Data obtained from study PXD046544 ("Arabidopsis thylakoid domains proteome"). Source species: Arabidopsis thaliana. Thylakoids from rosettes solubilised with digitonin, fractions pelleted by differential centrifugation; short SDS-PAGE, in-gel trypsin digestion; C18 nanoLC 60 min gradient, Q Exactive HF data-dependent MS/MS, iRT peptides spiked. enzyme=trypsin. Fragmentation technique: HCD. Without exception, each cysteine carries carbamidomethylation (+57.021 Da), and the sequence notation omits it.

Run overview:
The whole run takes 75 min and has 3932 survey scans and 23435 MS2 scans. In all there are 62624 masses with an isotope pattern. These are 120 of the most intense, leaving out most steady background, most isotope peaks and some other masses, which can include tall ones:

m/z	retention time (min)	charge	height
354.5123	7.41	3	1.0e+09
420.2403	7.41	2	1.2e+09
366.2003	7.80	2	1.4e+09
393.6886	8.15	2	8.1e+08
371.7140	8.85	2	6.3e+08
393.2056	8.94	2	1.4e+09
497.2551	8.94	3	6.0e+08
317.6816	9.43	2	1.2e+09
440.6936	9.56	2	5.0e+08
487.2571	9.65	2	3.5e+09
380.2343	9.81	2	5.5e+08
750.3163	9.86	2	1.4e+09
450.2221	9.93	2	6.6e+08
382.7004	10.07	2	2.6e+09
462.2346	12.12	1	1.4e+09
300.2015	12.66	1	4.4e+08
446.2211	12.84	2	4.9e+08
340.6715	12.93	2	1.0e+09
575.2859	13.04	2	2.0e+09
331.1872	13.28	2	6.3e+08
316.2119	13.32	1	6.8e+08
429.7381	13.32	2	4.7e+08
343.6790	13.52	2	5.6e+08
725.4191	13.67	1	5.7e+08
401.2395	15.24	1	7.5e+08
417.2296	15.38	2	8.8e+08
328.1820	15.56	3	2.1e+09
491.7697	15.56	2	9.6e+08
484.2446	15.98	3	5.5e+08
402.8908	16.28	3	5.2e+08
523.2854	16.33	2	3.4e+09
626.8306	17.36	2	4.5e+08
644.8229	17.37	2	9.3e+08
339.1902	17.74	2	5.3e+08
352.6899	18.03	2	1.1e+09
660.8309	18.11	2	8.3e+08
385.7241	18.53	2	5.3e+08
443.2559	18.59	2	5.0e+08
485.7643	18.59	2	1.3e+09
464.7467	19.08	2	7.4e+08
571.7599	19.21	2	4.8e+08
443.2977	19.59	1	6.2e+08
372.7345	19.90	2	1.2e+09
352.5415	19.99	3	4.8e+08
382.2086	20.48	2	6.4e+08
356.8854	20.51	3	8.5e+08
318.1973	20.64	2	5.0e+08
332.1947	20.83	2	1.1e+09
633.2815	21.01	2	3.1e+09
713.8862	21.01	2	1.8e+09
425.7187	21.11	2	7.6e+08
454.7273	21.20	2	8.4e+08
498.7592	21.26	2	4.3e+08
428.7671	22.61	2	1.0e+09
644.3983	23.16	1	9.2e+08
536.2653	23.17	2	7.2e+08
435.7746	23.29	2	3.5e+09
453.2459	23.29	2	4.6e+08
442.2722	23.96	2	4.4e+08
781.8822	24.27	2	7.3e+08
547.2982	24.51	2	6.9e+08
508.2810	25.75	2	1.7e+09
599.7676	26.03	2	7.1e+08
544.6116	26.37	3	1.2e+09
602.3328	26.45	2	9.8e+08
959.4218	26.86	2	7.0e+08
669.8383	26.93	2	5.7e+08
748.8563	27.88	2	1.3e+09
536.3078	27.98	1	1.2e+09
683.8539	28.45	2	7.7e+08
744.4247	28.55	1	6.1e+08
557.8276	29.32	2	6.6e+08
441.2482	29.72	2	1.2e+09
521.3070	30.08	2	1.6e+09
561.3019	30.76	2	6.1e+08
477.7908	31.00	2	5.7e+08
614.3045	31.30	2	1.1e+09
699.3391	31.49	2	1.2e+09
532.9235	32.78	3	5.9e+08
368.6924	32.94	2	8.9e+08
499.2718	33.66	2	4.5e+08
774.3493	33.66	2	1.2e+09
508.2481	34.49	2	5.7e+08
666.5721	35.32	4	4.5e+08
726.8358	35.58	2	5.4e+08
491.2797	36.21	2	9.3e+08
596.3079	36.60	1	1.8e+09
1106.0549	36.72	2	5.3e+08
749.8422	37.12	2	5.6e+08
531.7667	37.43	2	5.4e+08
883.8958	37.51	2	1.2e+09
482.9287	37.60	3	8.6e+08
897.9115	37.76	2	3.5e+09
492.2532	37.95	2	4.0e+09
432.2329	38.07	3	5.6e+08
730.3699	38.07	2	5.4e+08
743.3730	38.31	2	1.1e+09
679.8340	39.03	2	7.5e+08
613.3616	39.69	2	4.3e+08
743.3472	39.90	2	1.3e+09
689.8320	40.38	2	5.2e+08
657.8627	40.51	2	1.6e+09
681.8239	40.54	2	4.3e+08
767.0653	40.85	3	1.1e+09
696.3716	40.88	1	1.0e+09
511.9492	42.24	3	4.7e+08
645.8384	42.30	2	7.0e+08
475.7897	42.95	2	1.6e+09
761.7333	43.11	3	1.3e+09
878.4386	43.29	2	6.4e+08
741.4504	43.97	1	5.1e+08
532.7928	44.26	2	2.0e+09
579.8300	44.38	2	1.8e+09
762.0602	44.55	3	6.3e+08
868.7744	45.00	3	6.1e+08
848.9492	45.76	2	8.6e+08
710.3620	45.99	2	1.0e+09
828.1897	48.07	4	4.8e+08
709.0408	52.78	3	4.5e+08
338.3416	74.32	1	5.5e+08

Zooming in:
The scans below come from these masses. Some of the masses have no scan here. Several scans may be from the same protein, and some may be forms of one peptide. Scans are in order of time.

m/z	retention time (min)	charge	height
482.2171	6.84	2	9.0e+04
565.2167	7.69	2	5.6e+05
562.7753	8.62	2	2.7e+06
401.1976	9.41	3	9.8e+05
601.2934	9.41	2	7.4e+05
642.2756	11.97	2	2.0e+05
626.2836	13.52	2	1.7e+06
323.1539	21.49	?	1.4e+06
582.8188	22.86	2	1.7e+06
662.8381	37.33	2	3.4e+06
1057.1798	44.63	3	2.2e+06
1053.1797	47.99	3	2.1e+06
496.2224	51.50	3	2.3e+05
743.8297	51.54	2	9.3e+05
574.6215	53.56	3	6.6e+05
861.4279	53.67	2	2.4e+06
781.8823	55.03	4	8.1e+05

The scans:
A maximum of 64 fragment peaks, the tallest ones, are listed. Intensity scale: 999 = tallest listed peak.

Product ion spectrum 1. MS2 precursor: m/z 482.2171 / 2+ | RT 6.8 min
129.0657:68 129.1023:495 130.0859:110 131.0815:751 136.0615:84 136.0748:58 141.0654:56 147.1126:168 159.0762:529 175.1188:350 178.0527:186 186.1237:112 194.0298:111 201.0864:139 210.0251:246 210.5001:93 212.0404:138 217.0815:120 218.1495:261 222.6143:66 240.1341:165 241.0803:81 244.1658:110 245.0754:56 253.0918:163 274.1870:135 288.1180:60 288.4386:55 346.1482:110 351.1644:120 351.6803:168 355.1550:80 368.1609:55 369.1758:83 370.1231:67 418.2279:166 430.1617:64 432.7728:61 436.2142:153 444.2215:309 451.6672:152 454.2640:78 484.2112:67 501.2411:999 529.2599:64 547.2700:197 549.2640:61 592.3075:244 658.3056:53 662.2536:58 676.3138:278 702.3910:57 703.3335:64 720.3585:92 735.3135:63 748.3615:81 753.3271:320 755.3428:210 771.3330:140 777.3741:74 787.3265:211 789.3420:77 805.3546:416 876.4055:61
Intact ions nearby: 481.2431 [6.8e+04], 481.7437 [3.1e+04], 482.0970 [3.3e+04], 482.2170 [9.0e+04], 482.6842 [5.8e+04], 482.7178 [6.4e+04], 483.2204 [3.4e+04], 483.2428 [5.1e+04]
Fragment annotation: 147.1126 [y1 +K] | 218.1495 [y2 +A] | 418.2279 [y4 +AE] | 547.2700 [y5 +E] | 676.3138 [y6 +E] | 805.3546 [y7 +E] | 159.0762 [b2 +SA] | 288.1180 [b3 +E] | 129.1023 [y1-H2O] | 130.0859 [y1-NH3] | 529.2599 [y5-H2O] | 658.3056 [y6-H2O] | 141.0654 [b2-H2O] | 131.0815 [a2]
Best hit: SAEEEAEAK
Estimated probability: 0.99
Alternatives: none found

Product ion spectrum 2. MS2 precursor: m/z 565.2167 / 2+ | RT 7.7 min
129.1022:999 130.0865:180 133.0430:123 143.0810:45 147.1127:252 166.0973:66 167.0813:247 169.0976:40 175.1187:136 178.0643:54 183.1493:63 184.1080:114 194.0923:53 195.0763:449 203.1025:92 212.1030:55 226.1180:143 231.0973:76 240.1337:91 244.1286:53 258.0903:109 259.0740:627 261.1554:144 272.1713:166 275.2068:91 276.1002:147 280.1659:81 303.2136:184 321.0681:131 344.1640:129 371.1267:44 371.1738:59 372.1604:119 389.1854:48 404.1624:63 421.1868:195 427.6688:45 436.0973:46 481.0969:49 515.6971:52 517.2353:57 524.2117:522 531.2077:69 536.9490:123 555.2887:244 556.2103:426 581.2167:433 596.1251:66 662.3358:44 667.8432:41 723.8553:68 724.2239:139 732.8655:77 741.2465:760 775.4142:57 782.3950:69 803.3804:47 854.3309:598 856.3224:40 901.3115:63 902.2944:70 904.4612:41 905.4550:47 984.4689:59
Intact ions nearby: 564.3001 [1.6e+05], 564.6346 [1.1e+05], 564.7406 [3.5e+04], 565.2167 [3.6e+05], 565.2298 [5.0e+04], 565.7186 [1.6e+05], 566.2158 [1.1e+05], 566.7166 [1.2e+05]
Fragment annotation: 147.1127 [y1 +K] | 261.1554 [y2 +N] | 421.1868 [y3 +C] | 581.2167 [y4 +C] | 741.2465 [y5 +C] | 371.1267 [y5++] | 854.3309 [y6 +I] | 427.6688 [y6++] | 276.1002 [b2 +QM(ox)] | 389.1854 [b3 +I] | 129.1022 [y1-H2O] | 130.0865 [y1-NH3] | 244.1286 [y2-NH3] | 404.1624 [y3-NH3] | 724.2239 [y5-NH3] | 212.1030 [b2-CH4SO] | 258.0903 [b2-H2O] | 259.0740 [b2-NH3] | 371.1738 [b3-H2O] | 372.1604 [b3-NH3] | 531.2077 [b4-H2O] | 556.2103 [prec-H2O++] | 321.0681 [internal CC] | 481.0969 [internal CCC] | 133.0430 [C(cam) immonium]
Best hit: QM(ox)ICCCNK
Estimated probability: 0.99
Alternatives: none found

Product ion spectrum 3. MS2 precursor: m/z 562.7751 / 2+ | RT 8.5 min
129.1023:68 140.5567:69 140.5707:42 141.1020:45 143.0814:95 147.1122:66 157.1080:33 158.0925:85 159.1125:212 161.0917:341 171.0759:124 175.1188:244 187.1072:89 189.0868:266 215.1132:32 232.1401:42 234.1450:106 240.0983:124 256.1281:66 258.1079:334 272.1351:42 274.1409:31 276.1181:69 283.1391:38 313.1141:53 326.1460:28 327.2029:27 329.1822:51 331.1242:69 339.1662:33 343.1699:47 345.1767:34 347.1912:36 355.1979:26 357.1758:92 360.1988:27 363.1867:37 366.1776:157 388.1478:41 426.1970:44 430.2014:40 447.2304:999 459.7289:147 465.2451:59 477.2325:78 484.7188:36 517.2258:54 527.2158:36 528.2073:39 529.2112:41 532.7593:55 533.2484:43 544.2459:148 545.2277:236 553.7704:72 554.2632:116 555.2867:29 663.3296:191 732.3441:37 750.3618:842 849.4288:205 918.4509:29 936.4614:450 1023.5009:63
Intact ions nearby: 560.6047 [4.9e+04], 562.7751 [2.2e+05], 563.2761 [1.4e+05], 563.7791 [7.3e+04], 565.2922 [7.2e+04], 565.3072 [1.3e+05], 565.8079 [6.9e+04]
Fragment annotation: 147.1122 [y1 +K] | 234.1450 [y2 +S] | 363.1867 [y3 +E] | 477.2325 [y4 +N] | 663.3296 [y6 +VS] | 750.3618 [y7 +S] | 849.4288 [y8 +V] | 936.4614 [y9 +S] | 1023.5009 [y10 +S] | 189.0868 [b2 +TS] | 276.1181 [b3 +S] | 129.1023 [y1-H2O] | 345.1767 [y3-H2O] | 732.3441 [y7-H2O] | 918.4509 [y9-H2O] | 459.7289 [y9-H2O++] | 171.0759 [b2-H2O] | 258.1079 [b3-H2O] | 357.1758 [b4-H2O] | 161.0917 [a2] | 553.7704 [prec-H2O++] | 554.2632 [prec-NH3++] | 159.1125 [internal SV-CO] | 187.1072 [internal SV] | 256.1281 [internal SSV-H2O] | 274.1409 [internal SSV] | 313.1141 [internal SNE-H2O] | 331.1242 [internal SNE]
Best hit: TSSVSVSNESK
Estimated probability: 0.99
Alternatives: none found

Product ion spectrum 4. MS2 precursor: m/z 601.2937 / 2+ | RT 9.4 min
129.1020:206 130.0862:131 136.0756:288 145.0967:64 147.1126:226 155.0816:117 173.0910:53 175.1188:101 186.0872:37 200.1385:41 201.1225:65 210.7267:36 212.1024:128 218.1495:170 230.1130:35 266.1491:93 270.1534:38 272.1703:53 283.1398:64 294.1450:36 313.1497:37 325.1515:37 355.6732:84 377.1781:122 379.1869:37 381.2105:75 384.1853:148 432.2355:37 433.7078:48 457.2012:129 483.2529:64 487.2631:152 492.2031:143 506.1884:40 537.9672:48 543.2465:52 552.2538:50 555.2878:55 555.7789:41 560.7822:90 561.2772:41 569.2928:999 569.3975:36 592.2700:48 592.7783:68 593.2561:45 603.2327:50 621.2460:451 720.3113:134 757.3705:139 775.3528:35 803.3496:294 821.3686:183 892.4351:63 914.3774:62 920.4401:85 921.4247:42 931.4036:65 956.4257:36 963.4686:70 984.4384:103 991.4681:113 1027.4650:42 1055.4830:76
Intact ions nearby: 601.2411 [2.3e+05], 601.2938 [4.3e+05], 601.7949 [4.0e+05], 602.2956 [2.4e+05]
Fragment annotation: 147.1126 [y1 +K] | 218.1495 [y2 +A] | 381.2105 [y3 +Y] | 432.2355 [b3 +RFQ] | 821.3686 [b7] | 984.4384 [b8 +Y] | 1055.4830 [b9 +A] | 129.1020 [y1-H2O] | 130.0862 [y1-NH3] | 200.1385 [y2-H2O] | 201.1225 [y2-NH3] | 757.3705 [b7-CH4SO] | 803.3496 [b7-H2O] | 920.4401 [b8-CH4SO] | 991.4681 [b9-CH4SO] | 569.2928 [prec-CH4SO++] | 592.7783 [prec-NH3++] | 136.0756 [Y immonium]
Best hit: RFQGM(ox)GQYAK
Estimated probability: 0.90
Alternatives: none found

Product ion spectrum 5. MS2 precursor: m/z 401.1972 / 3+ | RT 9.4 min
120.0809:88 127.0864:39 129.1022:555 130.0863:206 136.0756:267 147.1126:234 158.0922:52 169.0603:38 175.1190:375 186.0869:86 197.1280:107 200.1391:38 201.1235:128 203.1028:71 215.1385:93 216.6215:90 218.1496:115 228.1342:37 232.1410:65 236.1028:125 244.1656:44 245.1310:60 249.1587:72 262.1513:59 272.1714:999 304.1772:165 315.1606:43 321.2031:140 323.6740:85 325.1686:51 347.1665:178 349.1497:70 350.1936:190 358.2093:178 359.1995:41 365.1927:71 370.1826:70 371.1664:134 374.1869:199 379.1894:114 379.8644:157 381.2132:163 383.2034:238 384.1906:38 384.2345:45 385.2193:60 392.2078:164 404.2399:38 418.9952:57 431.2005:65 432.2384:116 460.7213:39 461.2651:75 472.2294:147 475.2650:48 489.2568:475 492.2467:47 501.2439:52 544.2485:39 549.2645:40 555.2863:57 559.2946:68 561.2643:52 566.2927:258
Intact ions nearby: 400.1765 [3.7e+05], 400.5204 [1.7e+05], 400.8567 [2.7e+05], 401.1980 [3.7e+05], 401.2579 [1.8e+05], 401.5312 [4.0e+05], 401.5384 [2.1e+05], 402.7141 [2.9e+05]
The same neutral mass as scan 4, in a different charge state and at about the same time. Shared peaks include that scan's b3, y1, y2 and y3.
Fragment annotation: 147.1126 [y1 +K] | 218.1496 [y2 +A] | 381.2132 [y3 +Y] | 566.2927 [y5 +GQ] | 304.1772 [b2 +RF] | 432.2384 [b3 +Q] | 216.6215 [b3++] | 489.2568 [b4 +G] | 245.1310 [b4++] | 129.1022 [y1-H2O] | 130.0863 [y1-NH3] | 200.1391 [y2-H2O] | 201.1235 [y2-NH3] | 492.2467 [y4-NH3] | 549.2645 [y5-NH3] | 472.2294 [b4-NH3] | 404.2399 [a3] | 461.2651 [a4] | 379.8644 [prec-CH4SO+++] | 349.1497 [internal GQY] | 120.0809 [F immonium] | 136.0756 [Y immonium]
Best hit: RFQGM(ox)GQYAK
Estimated probability: 0.99
Alternatives: none found

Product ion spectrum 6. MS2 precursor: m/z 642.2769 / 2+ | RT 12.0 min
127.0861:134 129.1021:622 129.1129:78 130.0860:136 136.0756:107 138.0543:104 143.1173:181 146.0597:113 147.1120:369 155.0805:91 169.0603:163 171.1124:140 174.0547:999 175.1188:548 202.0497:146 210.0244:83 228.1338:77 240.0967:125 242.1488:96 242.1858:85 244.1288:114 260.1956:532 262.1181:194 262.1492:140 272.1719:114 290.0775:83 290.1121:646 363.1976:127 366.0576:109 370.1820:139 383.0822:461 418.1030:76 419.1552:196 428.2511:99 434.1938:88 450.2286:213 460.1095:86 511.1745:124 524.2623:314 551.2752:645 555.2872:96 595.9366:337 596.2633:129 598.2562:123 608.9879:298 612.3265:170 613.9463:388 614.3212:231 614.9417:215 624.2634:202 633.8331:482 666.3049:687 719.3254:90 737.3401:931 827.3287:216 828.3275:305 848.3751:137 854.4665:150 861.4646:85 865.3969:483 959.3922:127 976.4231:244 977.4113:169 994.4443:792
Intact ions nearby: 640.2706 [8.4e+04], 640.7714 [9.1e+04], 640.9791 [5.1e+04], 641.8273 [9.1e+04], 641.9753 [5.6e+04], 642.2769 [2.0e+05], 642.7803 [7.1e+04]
Fragment annotation: 175.1188 [y1 +R] | 262.1492 [y2 +S] | 363.1976 [y3 +T] | 450.2286 [y4 +S] | 551.2752 [y5 +T] | 666.3049 [y6 +D] | 737.3401 [y7 +A] | 865.3969 [y8 +Q] | 994.4443 [y9 +E] | 290.1121 [b2 +AW(diox)] | 419.1552 [b3 +E] | 719.3254 [y7-H2O] | 848.3751 [y8-NH3] | 976.4231 [y9-H2O] | 977.4113 [y9-NH3] | 262.1181 [a2] | 129.1129 [R immonium]
Best hit: AW(diox)EQADTSTSR
Estimated probability: 0.90
Alternatives: none found

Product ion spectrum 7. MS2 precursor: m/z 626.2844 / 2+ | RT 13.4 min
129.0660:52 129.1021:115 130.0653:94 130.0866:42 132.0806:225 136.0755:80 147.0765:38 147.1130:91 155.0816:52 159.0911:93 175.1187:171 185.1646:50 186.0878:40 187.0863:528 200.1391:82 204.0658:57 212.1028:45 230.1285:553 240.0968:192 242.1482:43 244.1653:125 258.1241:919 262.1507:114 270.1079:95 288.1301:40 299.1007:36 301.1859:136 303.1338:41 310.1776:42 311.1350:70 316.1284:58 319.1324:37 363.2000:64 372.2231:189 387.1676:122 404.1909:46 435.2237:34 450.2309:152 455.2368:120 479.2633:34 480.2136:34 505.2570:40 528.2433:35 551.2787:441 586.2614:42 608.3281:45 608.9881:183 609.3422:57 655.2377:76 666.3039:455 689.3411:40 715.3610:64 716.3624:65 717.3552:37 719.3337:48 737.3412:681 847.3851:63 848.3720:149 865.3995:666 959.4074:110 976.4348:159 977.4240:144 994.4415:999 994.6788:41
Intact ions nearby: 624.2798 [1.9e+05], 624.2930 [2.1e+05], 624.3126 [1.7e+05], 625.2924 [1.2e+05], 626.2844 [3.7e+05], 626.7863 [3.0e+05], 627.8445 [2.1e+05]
Compared with scan 6, the neutral mass is about 31.98 Da lighter. Shared peaks include that scan's y2, y3, y4, y5, y6, y7, y8 and y9. Moved by the same mass: that scan's b2 to 258.1241, b3 to 387.1676.
Fragment annotation: 175.1187 [y1 +R] | 262.1507 [y2 +S] | 363.2000 [y3 +T] | 450.2309 [y4 +S] | 551.2787 [y5 +T] | 666.3039 [y6 +D] | 737.3412 [y7 +A] | 865.3995 [y8 +Q] | 994.4415 [y9 +E] | 258.1241 [b2 +AW] | 387.1676 [b3 +E] | 586.2614 [b5 +QA] | 719.3337 [y7-H2O] | 847.3851 [y8-H2O] | 848.3720 [y8-NH3] | 976.4348 [y9-H2O] | 977.4240 [y9-NH3] | 230.1285 [a2] | 316.1284 [internal WE] | 159.0911 [W immonium]
Best hit: AWEQADTSTSR
Estimated probability: 0.99
Alternatives: none found

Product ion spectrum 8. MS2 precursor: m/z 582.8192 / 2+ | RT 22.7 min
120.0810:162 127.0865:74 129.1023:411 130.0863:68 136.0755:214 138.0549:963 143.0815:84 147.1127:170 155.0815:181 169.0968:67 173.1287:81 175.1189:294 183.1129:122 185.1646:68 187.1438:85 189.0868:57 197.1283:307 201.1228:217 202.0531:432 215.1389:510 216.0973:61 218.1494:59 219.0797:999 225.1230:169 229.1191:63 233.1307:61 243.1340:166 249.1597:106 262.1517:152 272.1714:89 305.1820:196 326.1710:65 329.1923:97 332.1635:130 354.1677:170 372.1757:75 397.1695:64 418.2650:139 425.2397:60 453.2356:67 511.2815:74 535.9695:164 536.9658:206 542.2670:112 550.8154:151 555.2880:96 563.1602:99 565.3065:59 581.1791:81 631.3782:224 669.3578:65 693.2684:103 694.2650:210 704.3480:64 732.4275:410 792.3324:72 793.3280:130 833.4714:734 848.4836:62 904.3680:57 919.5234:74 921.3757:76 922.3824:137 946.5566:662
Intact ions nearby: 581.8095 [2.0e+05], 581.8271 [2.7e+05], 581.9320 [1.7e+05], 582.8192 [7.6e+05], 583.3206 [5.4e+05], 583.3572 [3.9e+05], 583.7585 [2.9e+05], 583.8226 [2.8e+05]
Fragment annotation: 147.1127 [y1 +K] | 218.1494 [y2 +A] | 305.1820 [y3 +S] | 418.2650 [y4 +L] | 631.3782 [y7 +GGV] | 732.4275 [y8 +T] | 833.4714 [y9 +T] | 946.5566 [y10 +I] | 219.0797 [b2 +AM(ox)] | 332.1635 [b3 +I] | 129.1023 [y1-H2O] | 130.0863 [y1-NH3] | 201.1228 [y2-NH3] | 155.0815 [b2-CH4SO] | 550.8154 [prec-CH4SO++] | 216.0973 [internal TGG]
Best hit: AM(ox)ITTGGVLSAK
Estimated probability: 0.99
Alternatives: none found

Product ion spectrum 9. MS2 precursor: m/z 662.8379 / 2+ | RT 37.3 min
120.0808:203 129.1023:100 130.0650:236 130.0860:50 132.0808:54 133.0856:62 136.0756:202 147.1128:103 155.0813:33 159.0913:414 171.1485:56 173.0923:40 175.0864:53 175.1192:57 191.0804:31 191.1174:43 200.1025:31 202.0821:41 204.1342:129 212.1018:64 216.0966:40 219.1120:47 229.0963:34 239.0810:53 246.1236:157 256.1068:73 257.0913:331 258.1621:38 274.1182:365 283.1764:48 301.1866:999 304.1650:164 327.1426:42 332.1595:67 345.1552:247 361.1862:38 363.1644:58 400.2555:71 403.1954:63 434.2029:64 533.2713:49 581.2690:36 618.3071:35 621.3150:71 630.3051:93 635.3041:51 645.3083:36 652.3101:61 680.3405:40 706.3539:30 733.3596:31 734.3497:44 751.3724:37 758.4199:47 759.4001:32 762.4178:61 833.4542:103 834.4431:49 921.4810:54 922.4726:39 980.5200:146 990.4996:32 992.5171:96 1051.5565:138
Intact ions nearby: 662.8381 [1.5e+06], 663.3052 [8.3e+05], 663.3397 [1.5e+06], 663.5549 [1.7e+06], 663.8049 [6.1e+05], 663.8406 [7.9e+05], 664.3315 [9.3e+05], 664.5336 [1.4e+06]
Fragment annotation: 147.1128 [y1 +K] | 204.1342 [y2 +G] | 301.1866 [y3 +P] | 400.2555 [y4 +V] | 762.4178 [y7 +TNF] | 833.4542 [y8 +A] | 129.1023 [y1-H2O] | 130.0860 [y1-NH3] | 283.1764 [y3-H2O] | 345.1552 [internal TNF-H2O] | 361.1862 [internal NFV] | 363.1644 [internal TNF] | 434.2029 [internal ATNF] | 120.0808 [F immonium] | 136.0756 [Y immonium] | 159.0913 [W immonium]
Best hit: AWAYATNFVPGK
Estimated probability: 0.99
Alternatives: none found

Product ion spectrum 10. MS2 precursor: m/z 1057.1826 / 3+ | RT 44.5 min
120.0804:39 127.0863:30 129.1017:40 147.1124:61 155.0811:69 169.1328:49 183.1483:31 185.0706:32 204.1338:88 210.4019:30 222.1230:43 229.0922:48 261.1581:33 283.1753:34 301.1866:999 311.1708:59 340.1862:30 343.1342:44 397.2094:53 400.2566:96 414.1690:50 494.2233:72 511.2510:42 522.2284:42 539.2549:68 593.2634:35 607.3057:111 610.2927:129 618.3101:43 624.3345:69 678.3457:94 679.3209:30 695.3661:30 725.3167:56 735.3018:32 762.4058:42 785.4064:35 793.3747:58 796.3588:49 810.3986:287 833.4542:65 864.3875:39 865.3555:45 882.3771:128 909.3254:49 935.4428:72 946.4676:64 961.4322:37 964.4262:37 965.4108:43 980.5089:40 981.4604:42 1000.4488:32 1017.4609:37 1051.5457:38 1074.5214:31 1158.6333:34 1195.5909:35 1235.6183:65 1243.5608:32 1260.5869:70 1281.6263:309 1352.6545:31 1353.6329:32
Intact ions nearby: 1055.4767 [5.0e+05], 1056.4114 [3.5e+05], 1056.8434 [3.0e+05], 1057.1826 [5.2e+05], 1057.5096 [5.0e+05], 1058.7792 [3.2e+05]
Fragment annotation: nothing assigned
Best hit: no peptide assigned

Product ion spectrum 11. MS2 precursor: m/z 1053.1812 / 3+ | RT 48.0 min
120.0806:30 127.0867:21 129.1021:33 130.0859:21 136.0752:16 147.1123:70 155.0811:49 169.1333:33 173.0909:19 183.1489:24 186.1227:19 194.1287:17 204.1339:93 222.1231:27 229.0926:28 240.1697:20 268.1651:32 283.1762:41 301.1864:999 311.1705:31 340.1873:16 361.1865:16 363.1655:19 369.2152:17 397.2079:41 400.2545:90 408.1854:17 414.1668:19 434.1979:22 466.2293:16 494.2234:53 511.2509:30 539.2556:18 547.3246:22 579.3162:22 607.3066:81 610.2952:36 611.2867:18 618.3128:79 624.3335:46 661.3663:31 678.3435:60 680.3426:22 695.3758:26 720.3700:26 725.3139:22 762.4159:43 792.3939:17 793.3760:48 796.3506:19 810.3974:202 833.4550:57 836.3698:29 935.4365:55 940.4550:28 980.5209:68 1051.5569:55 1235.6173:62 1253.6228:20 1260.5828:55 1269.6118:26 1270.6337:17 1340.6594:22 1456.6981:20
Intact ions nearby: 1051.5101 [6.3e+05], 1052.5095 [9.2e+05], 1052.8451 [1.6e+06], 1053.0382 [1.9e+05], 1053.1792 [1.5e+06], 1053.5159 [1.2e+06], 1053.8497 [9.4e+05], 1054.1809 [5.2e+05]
Fragment annotation: 147.1123 [y1 +K] | 204.1339 [y2 +G] | 301.1864 [y3 +P] | 400.2545 [y4 +V] | 547.3246 [y5 +F] | 661.3663 [y6 +N] | 762.4159 [y7 +T] | 833.4550 [y8 +A] | 1340.6594 [y12] | 155.0811 [b2 +GP] | 268.1651 [b3 +I] | 397.2079 [b4 +E] | 511.2509 [b5 +N] | 624.3335 [b6 +L] | 129.1021 [y1-H2O] | 130.0859 [y1-NH3] | 186.1227 [y2-H2O] | 283.1762 [y3-H2O] | 494.2234 [b5-NH3] | 607.3066 [b6-NH3] | 127.0867 [a2] | 240.1697 [a3] | 369.2152 [a4] | 173.0909 [internal AT] | 229.0926 [internal NN] | 340.1873 [internal PIE] | 361.1865 [internal NFV] | 363.1655 [internal TNF] | 120.0806 [F immonium] | 136.0752 [Y immonium]
Best hit: GPIENLFDHLADPVANNAWSYATNFVPGK
Estimated probability: 0.70
Alternatives: GPIENLYDHIADPVANNAWAYATNFVPGK (0.15)
More than one sequence is compatible with the scan.

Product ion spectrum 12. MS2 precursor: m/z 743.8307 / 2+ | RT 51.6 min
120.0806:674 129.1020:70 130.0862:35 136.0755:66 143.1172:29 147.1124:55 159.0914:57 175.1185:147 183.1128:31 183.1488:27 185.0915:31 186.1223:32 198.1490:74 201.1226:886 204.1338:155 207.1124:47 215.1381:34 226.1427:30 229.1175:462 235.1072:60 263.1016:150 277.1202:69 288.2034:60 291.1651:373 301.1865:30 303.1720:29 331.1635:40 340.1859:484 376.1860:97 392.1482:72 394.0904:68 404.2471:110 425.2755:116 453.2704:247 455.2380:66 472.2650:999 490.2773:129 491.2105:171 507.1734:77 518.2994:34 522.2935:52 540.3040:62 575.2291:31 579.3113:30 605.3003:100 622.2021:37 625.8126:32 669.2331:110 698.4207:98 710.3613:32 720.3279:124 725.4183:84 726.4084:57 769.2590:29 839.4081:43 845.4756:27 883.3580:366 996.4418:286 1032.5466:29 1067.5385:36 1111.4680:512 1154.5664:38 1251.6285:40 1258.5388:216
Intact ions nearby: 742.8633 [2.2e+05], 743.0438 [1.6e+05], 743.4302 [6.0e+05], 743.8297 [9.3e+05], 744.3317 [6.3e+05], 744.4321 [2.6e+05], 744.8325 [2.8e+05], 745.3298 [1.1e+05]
Fragment annotation: 147.1124 [y1 +K] | 204.1338 [y2 +G] | 491.2105 [y5 +DGD] | 1258.5388 [y11] | 229.1175 [b2 +EV] | 376.1860 [b3 +F] | 996.4418 [b8] | 1111.4680 [b9 +D] | 129.1020 [y1-H2O] | 130.0862 [y1-NH3] | 186.1223 [y2-H2O] | 201.1226 [a2] | 120.0806 [F immonium]
Best hit: EVFVFCDVDGDGK
Estimated probability: 0.95
Alternatives: none found

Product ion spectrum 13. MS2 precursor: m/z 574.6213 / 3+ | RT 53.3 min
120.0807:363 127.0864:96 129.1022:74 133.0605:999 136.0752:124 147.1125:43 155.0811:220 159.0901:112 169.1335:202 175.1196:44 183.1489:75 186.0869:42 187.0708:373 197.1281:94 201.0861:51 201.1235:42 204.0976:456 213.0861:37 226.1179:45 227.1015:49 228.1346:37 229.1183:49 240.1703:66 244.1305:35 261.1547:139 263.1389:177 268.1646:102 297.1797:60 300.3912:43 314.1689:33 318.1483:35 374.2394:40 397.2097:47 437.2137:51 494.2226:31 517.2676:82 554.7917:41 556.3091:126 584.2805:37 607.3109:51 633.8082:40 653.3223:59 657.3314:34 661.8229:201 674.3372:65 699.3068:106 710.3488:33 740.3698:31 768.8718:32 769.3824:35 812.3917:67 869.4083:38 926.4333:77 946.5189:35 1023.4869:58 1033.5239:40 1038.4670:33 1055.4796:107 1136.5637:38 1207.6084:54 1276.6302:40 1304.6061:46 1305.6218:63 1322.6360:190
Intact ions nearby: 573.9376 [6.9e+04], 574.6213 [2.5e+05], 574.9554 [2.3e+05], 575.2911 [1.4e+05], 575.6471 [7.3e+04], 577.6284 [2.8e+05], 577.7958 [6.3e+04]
Fragment annotation: 133.0605 [y1 +N] | 204.0976 [y2 +A] | 155.0811 [b2 +GP] | 268.1646 [b3 +I] | 397.2097 [b4 +E] | 1023.4869 [b9] | 1136.5637 [b10 +I] | 1207.6084 [b11 +A] | 1322.6360 [b12 +D] | 661.8229 [b12++] | 710.3488 [b13++ +P] | 186.0869 [y2-H2O] | 187.0708 [y2-NH3] | 494.2226 [b5-NH3] | 607.3109 [b6-NH3] | 869.4083 [b8-NH3] | 127.0864 [a2] | 240.1703 [a3] | 169.1335 [internal PV-CO] | 197.1281 [internal PV] | 213.0861 [internal DP] | 228.1346 [internal NL] | 437.2137 [internal DHIA] | 120.0807 [F immonium]
Best hit: GPIENLFDHIADPVAN
Estimated probability: 0.50
Alternatives: GPIENLFDHLADPVAN (0.50)
The sequence fits with Ile and with Leu.

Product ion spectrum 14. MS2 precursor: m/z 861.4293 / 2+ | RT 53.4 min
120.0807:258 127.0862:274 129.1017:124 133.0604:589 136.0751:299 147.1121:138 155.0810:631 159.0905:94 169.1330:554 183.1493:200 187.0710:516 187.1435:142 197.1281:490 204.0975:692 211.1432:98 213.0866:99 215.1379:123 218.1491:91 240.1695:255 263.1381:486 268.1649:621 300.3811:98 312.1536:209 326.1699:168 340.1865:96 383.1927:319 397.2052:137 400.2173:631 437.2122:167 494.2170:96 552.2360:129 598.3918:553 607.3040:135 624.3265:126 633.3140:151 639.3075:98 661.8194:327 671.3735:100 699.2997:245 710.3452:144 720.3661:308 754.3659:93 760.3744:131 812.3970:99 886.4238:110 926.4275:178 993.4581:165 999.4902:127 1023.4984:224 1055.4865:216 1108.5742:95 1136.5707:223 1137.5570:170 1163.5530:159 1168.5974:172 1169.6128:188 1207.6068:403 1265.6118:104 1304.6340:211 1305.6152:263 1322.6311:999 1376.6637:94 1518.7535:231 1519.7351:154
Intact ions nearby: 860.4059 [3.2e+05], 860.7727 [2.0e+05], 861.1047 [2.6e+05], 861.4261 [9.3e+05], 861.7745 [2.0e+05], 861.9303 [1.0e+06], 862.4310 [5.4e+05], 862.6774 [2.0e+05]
Fragment annotation: 133.0604 [y1 +N] | 204.0975 [y2 +A] | 400.2173 [y4 +PV] | 155.0810 [b2 +GP] | 268.1649 [b3 +I] | 397.2052 [b4 +E] | 886.4238 [b8] | 1136.5707 [b10 +HI] | 1207.6068 [b11 +A] | 1322.6311 [b12 +D] | 661.8194 [b12++] | 710.3452 [b13++ +P] | 1518.7535 [b14 +V] | 187.0710 [y2-NH3] | 383.1927 [y4-NH3] | 607.3040 [b6-NH3] | 1304.6340 [b12-H2O] | 1305.6152 [b12-NH3] | 127.0862 [a2] | 240.1695 [a3] | 1108.5742 [a10] | 169.1330 [internal PV-CO] | 183.1493 [internal PI-CO] | 197.1281 [internal PV] | 211.1432 [internal PI] | 213.0866 [internal DP] | 312.1536 [internal DPV] | 340.1865 [internal PIE] | 437.2122 [internal DHIA] | 120.0807 [F immonium]
Best hit: GPIENLFDHIADPVAN
Estimated probability: 0.50
Alternatives: GPIENLFDHLADPVAN (0.50)
The sequence fits with Ile and with Leu.

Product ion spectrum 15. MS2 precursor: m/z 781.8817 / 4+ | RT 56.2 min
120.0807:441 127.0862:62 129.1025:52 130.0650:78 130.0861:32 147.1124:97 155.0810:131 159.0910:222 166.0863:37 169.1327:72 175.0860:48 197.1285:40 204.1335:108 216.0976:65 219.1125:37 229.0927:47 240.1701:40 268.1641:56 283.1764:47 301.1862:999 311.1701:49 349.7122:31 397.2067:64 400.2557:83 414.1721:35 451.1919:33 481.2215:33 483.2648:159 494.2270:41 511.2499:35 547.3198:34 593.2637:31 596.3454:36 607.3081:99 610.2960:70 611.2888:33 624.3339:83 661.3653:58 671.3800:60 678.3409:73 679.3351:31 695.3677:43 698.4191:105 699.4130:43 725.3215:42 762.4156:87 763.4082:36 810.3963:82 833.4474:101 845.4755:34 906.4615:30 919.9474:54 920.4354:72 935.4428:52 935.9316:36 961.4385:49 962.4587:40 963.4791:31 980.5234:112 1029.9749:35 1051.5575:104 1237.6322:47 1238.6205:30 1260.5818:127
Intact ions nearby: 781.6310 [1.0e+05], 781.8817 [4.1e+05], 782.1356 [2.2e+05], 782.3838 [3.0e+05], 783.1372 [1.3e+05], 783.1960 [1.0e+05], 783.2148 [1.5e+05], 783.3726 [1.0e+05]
Fragment annotation: nothing assigned
Best hit: no confident match

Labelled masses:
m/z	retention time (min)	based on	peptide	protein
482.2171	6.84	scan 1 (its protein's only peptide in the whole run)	SAEEEAEAK	CRS1 / YhbY (CRM) domain-containing protein (Q9LS51) (rests on one peptide)
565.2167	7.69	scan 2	QM(ox)ICCCNK	A1
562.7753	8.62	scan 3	TSSVSVSNESK	MNJ8.18
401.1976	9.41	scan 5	RFQGM(ox)GQYAK	MNJ8.18
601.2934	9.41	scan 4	RFQGM(ox)GQYAK	MNJ8.18
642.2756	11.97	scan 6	AW(diox)EQADTSTSR	MNJ8.18
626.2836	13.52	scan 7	AWEQADTSTSR	MNJ8.18
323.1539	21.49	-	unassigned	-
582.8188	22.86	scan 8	AM(ox)ITTGGVLSAK	MNJ8.18
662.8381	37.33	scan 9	AWAYATNFVPGK	LHCB2.4
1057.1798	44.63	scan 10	unassigned	-
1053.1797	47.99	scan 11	GPIENLFDHLADPVANNAWSYATNFVPGK (uncertain)	-
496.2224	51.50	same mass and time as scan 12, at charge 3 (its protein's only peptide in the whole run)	EVFVFCDVDGDGK	CML34 (rests on one peptide)
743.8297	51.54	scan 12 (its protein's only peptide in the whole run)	EVFVFCDVDGDGK	CML34 (rests on one peptide)
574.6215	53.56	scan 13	GPIENLFDHIADPVAN (I or L uncertain)	LHCB2.4 (or a close relative)
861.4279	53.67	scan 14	GPIENLFDHIADPVAN (I or L uncertain)	LHCB2.4 (or a close relative)
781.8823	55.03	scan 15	unassigned	-

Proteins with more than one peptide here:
- Scans 3, 4, 5, 6, 7 and 8: 4 peptides of AT5g37360/MNJ8_150 (MNJ8.18, Q93Z11). These scans cover residues 131-141, 172-181 and 190-212 of its 309 residues.
- Scans 9, 13 and 14: 2 peptides of Chlorophyll a-b binding protein 2.4, chloroplastic (LHCB2.4, Q9XF87). These scans cover residues 238-253 and 255-266 of its 266 residues. 1 of the peptides could also come from a close relative.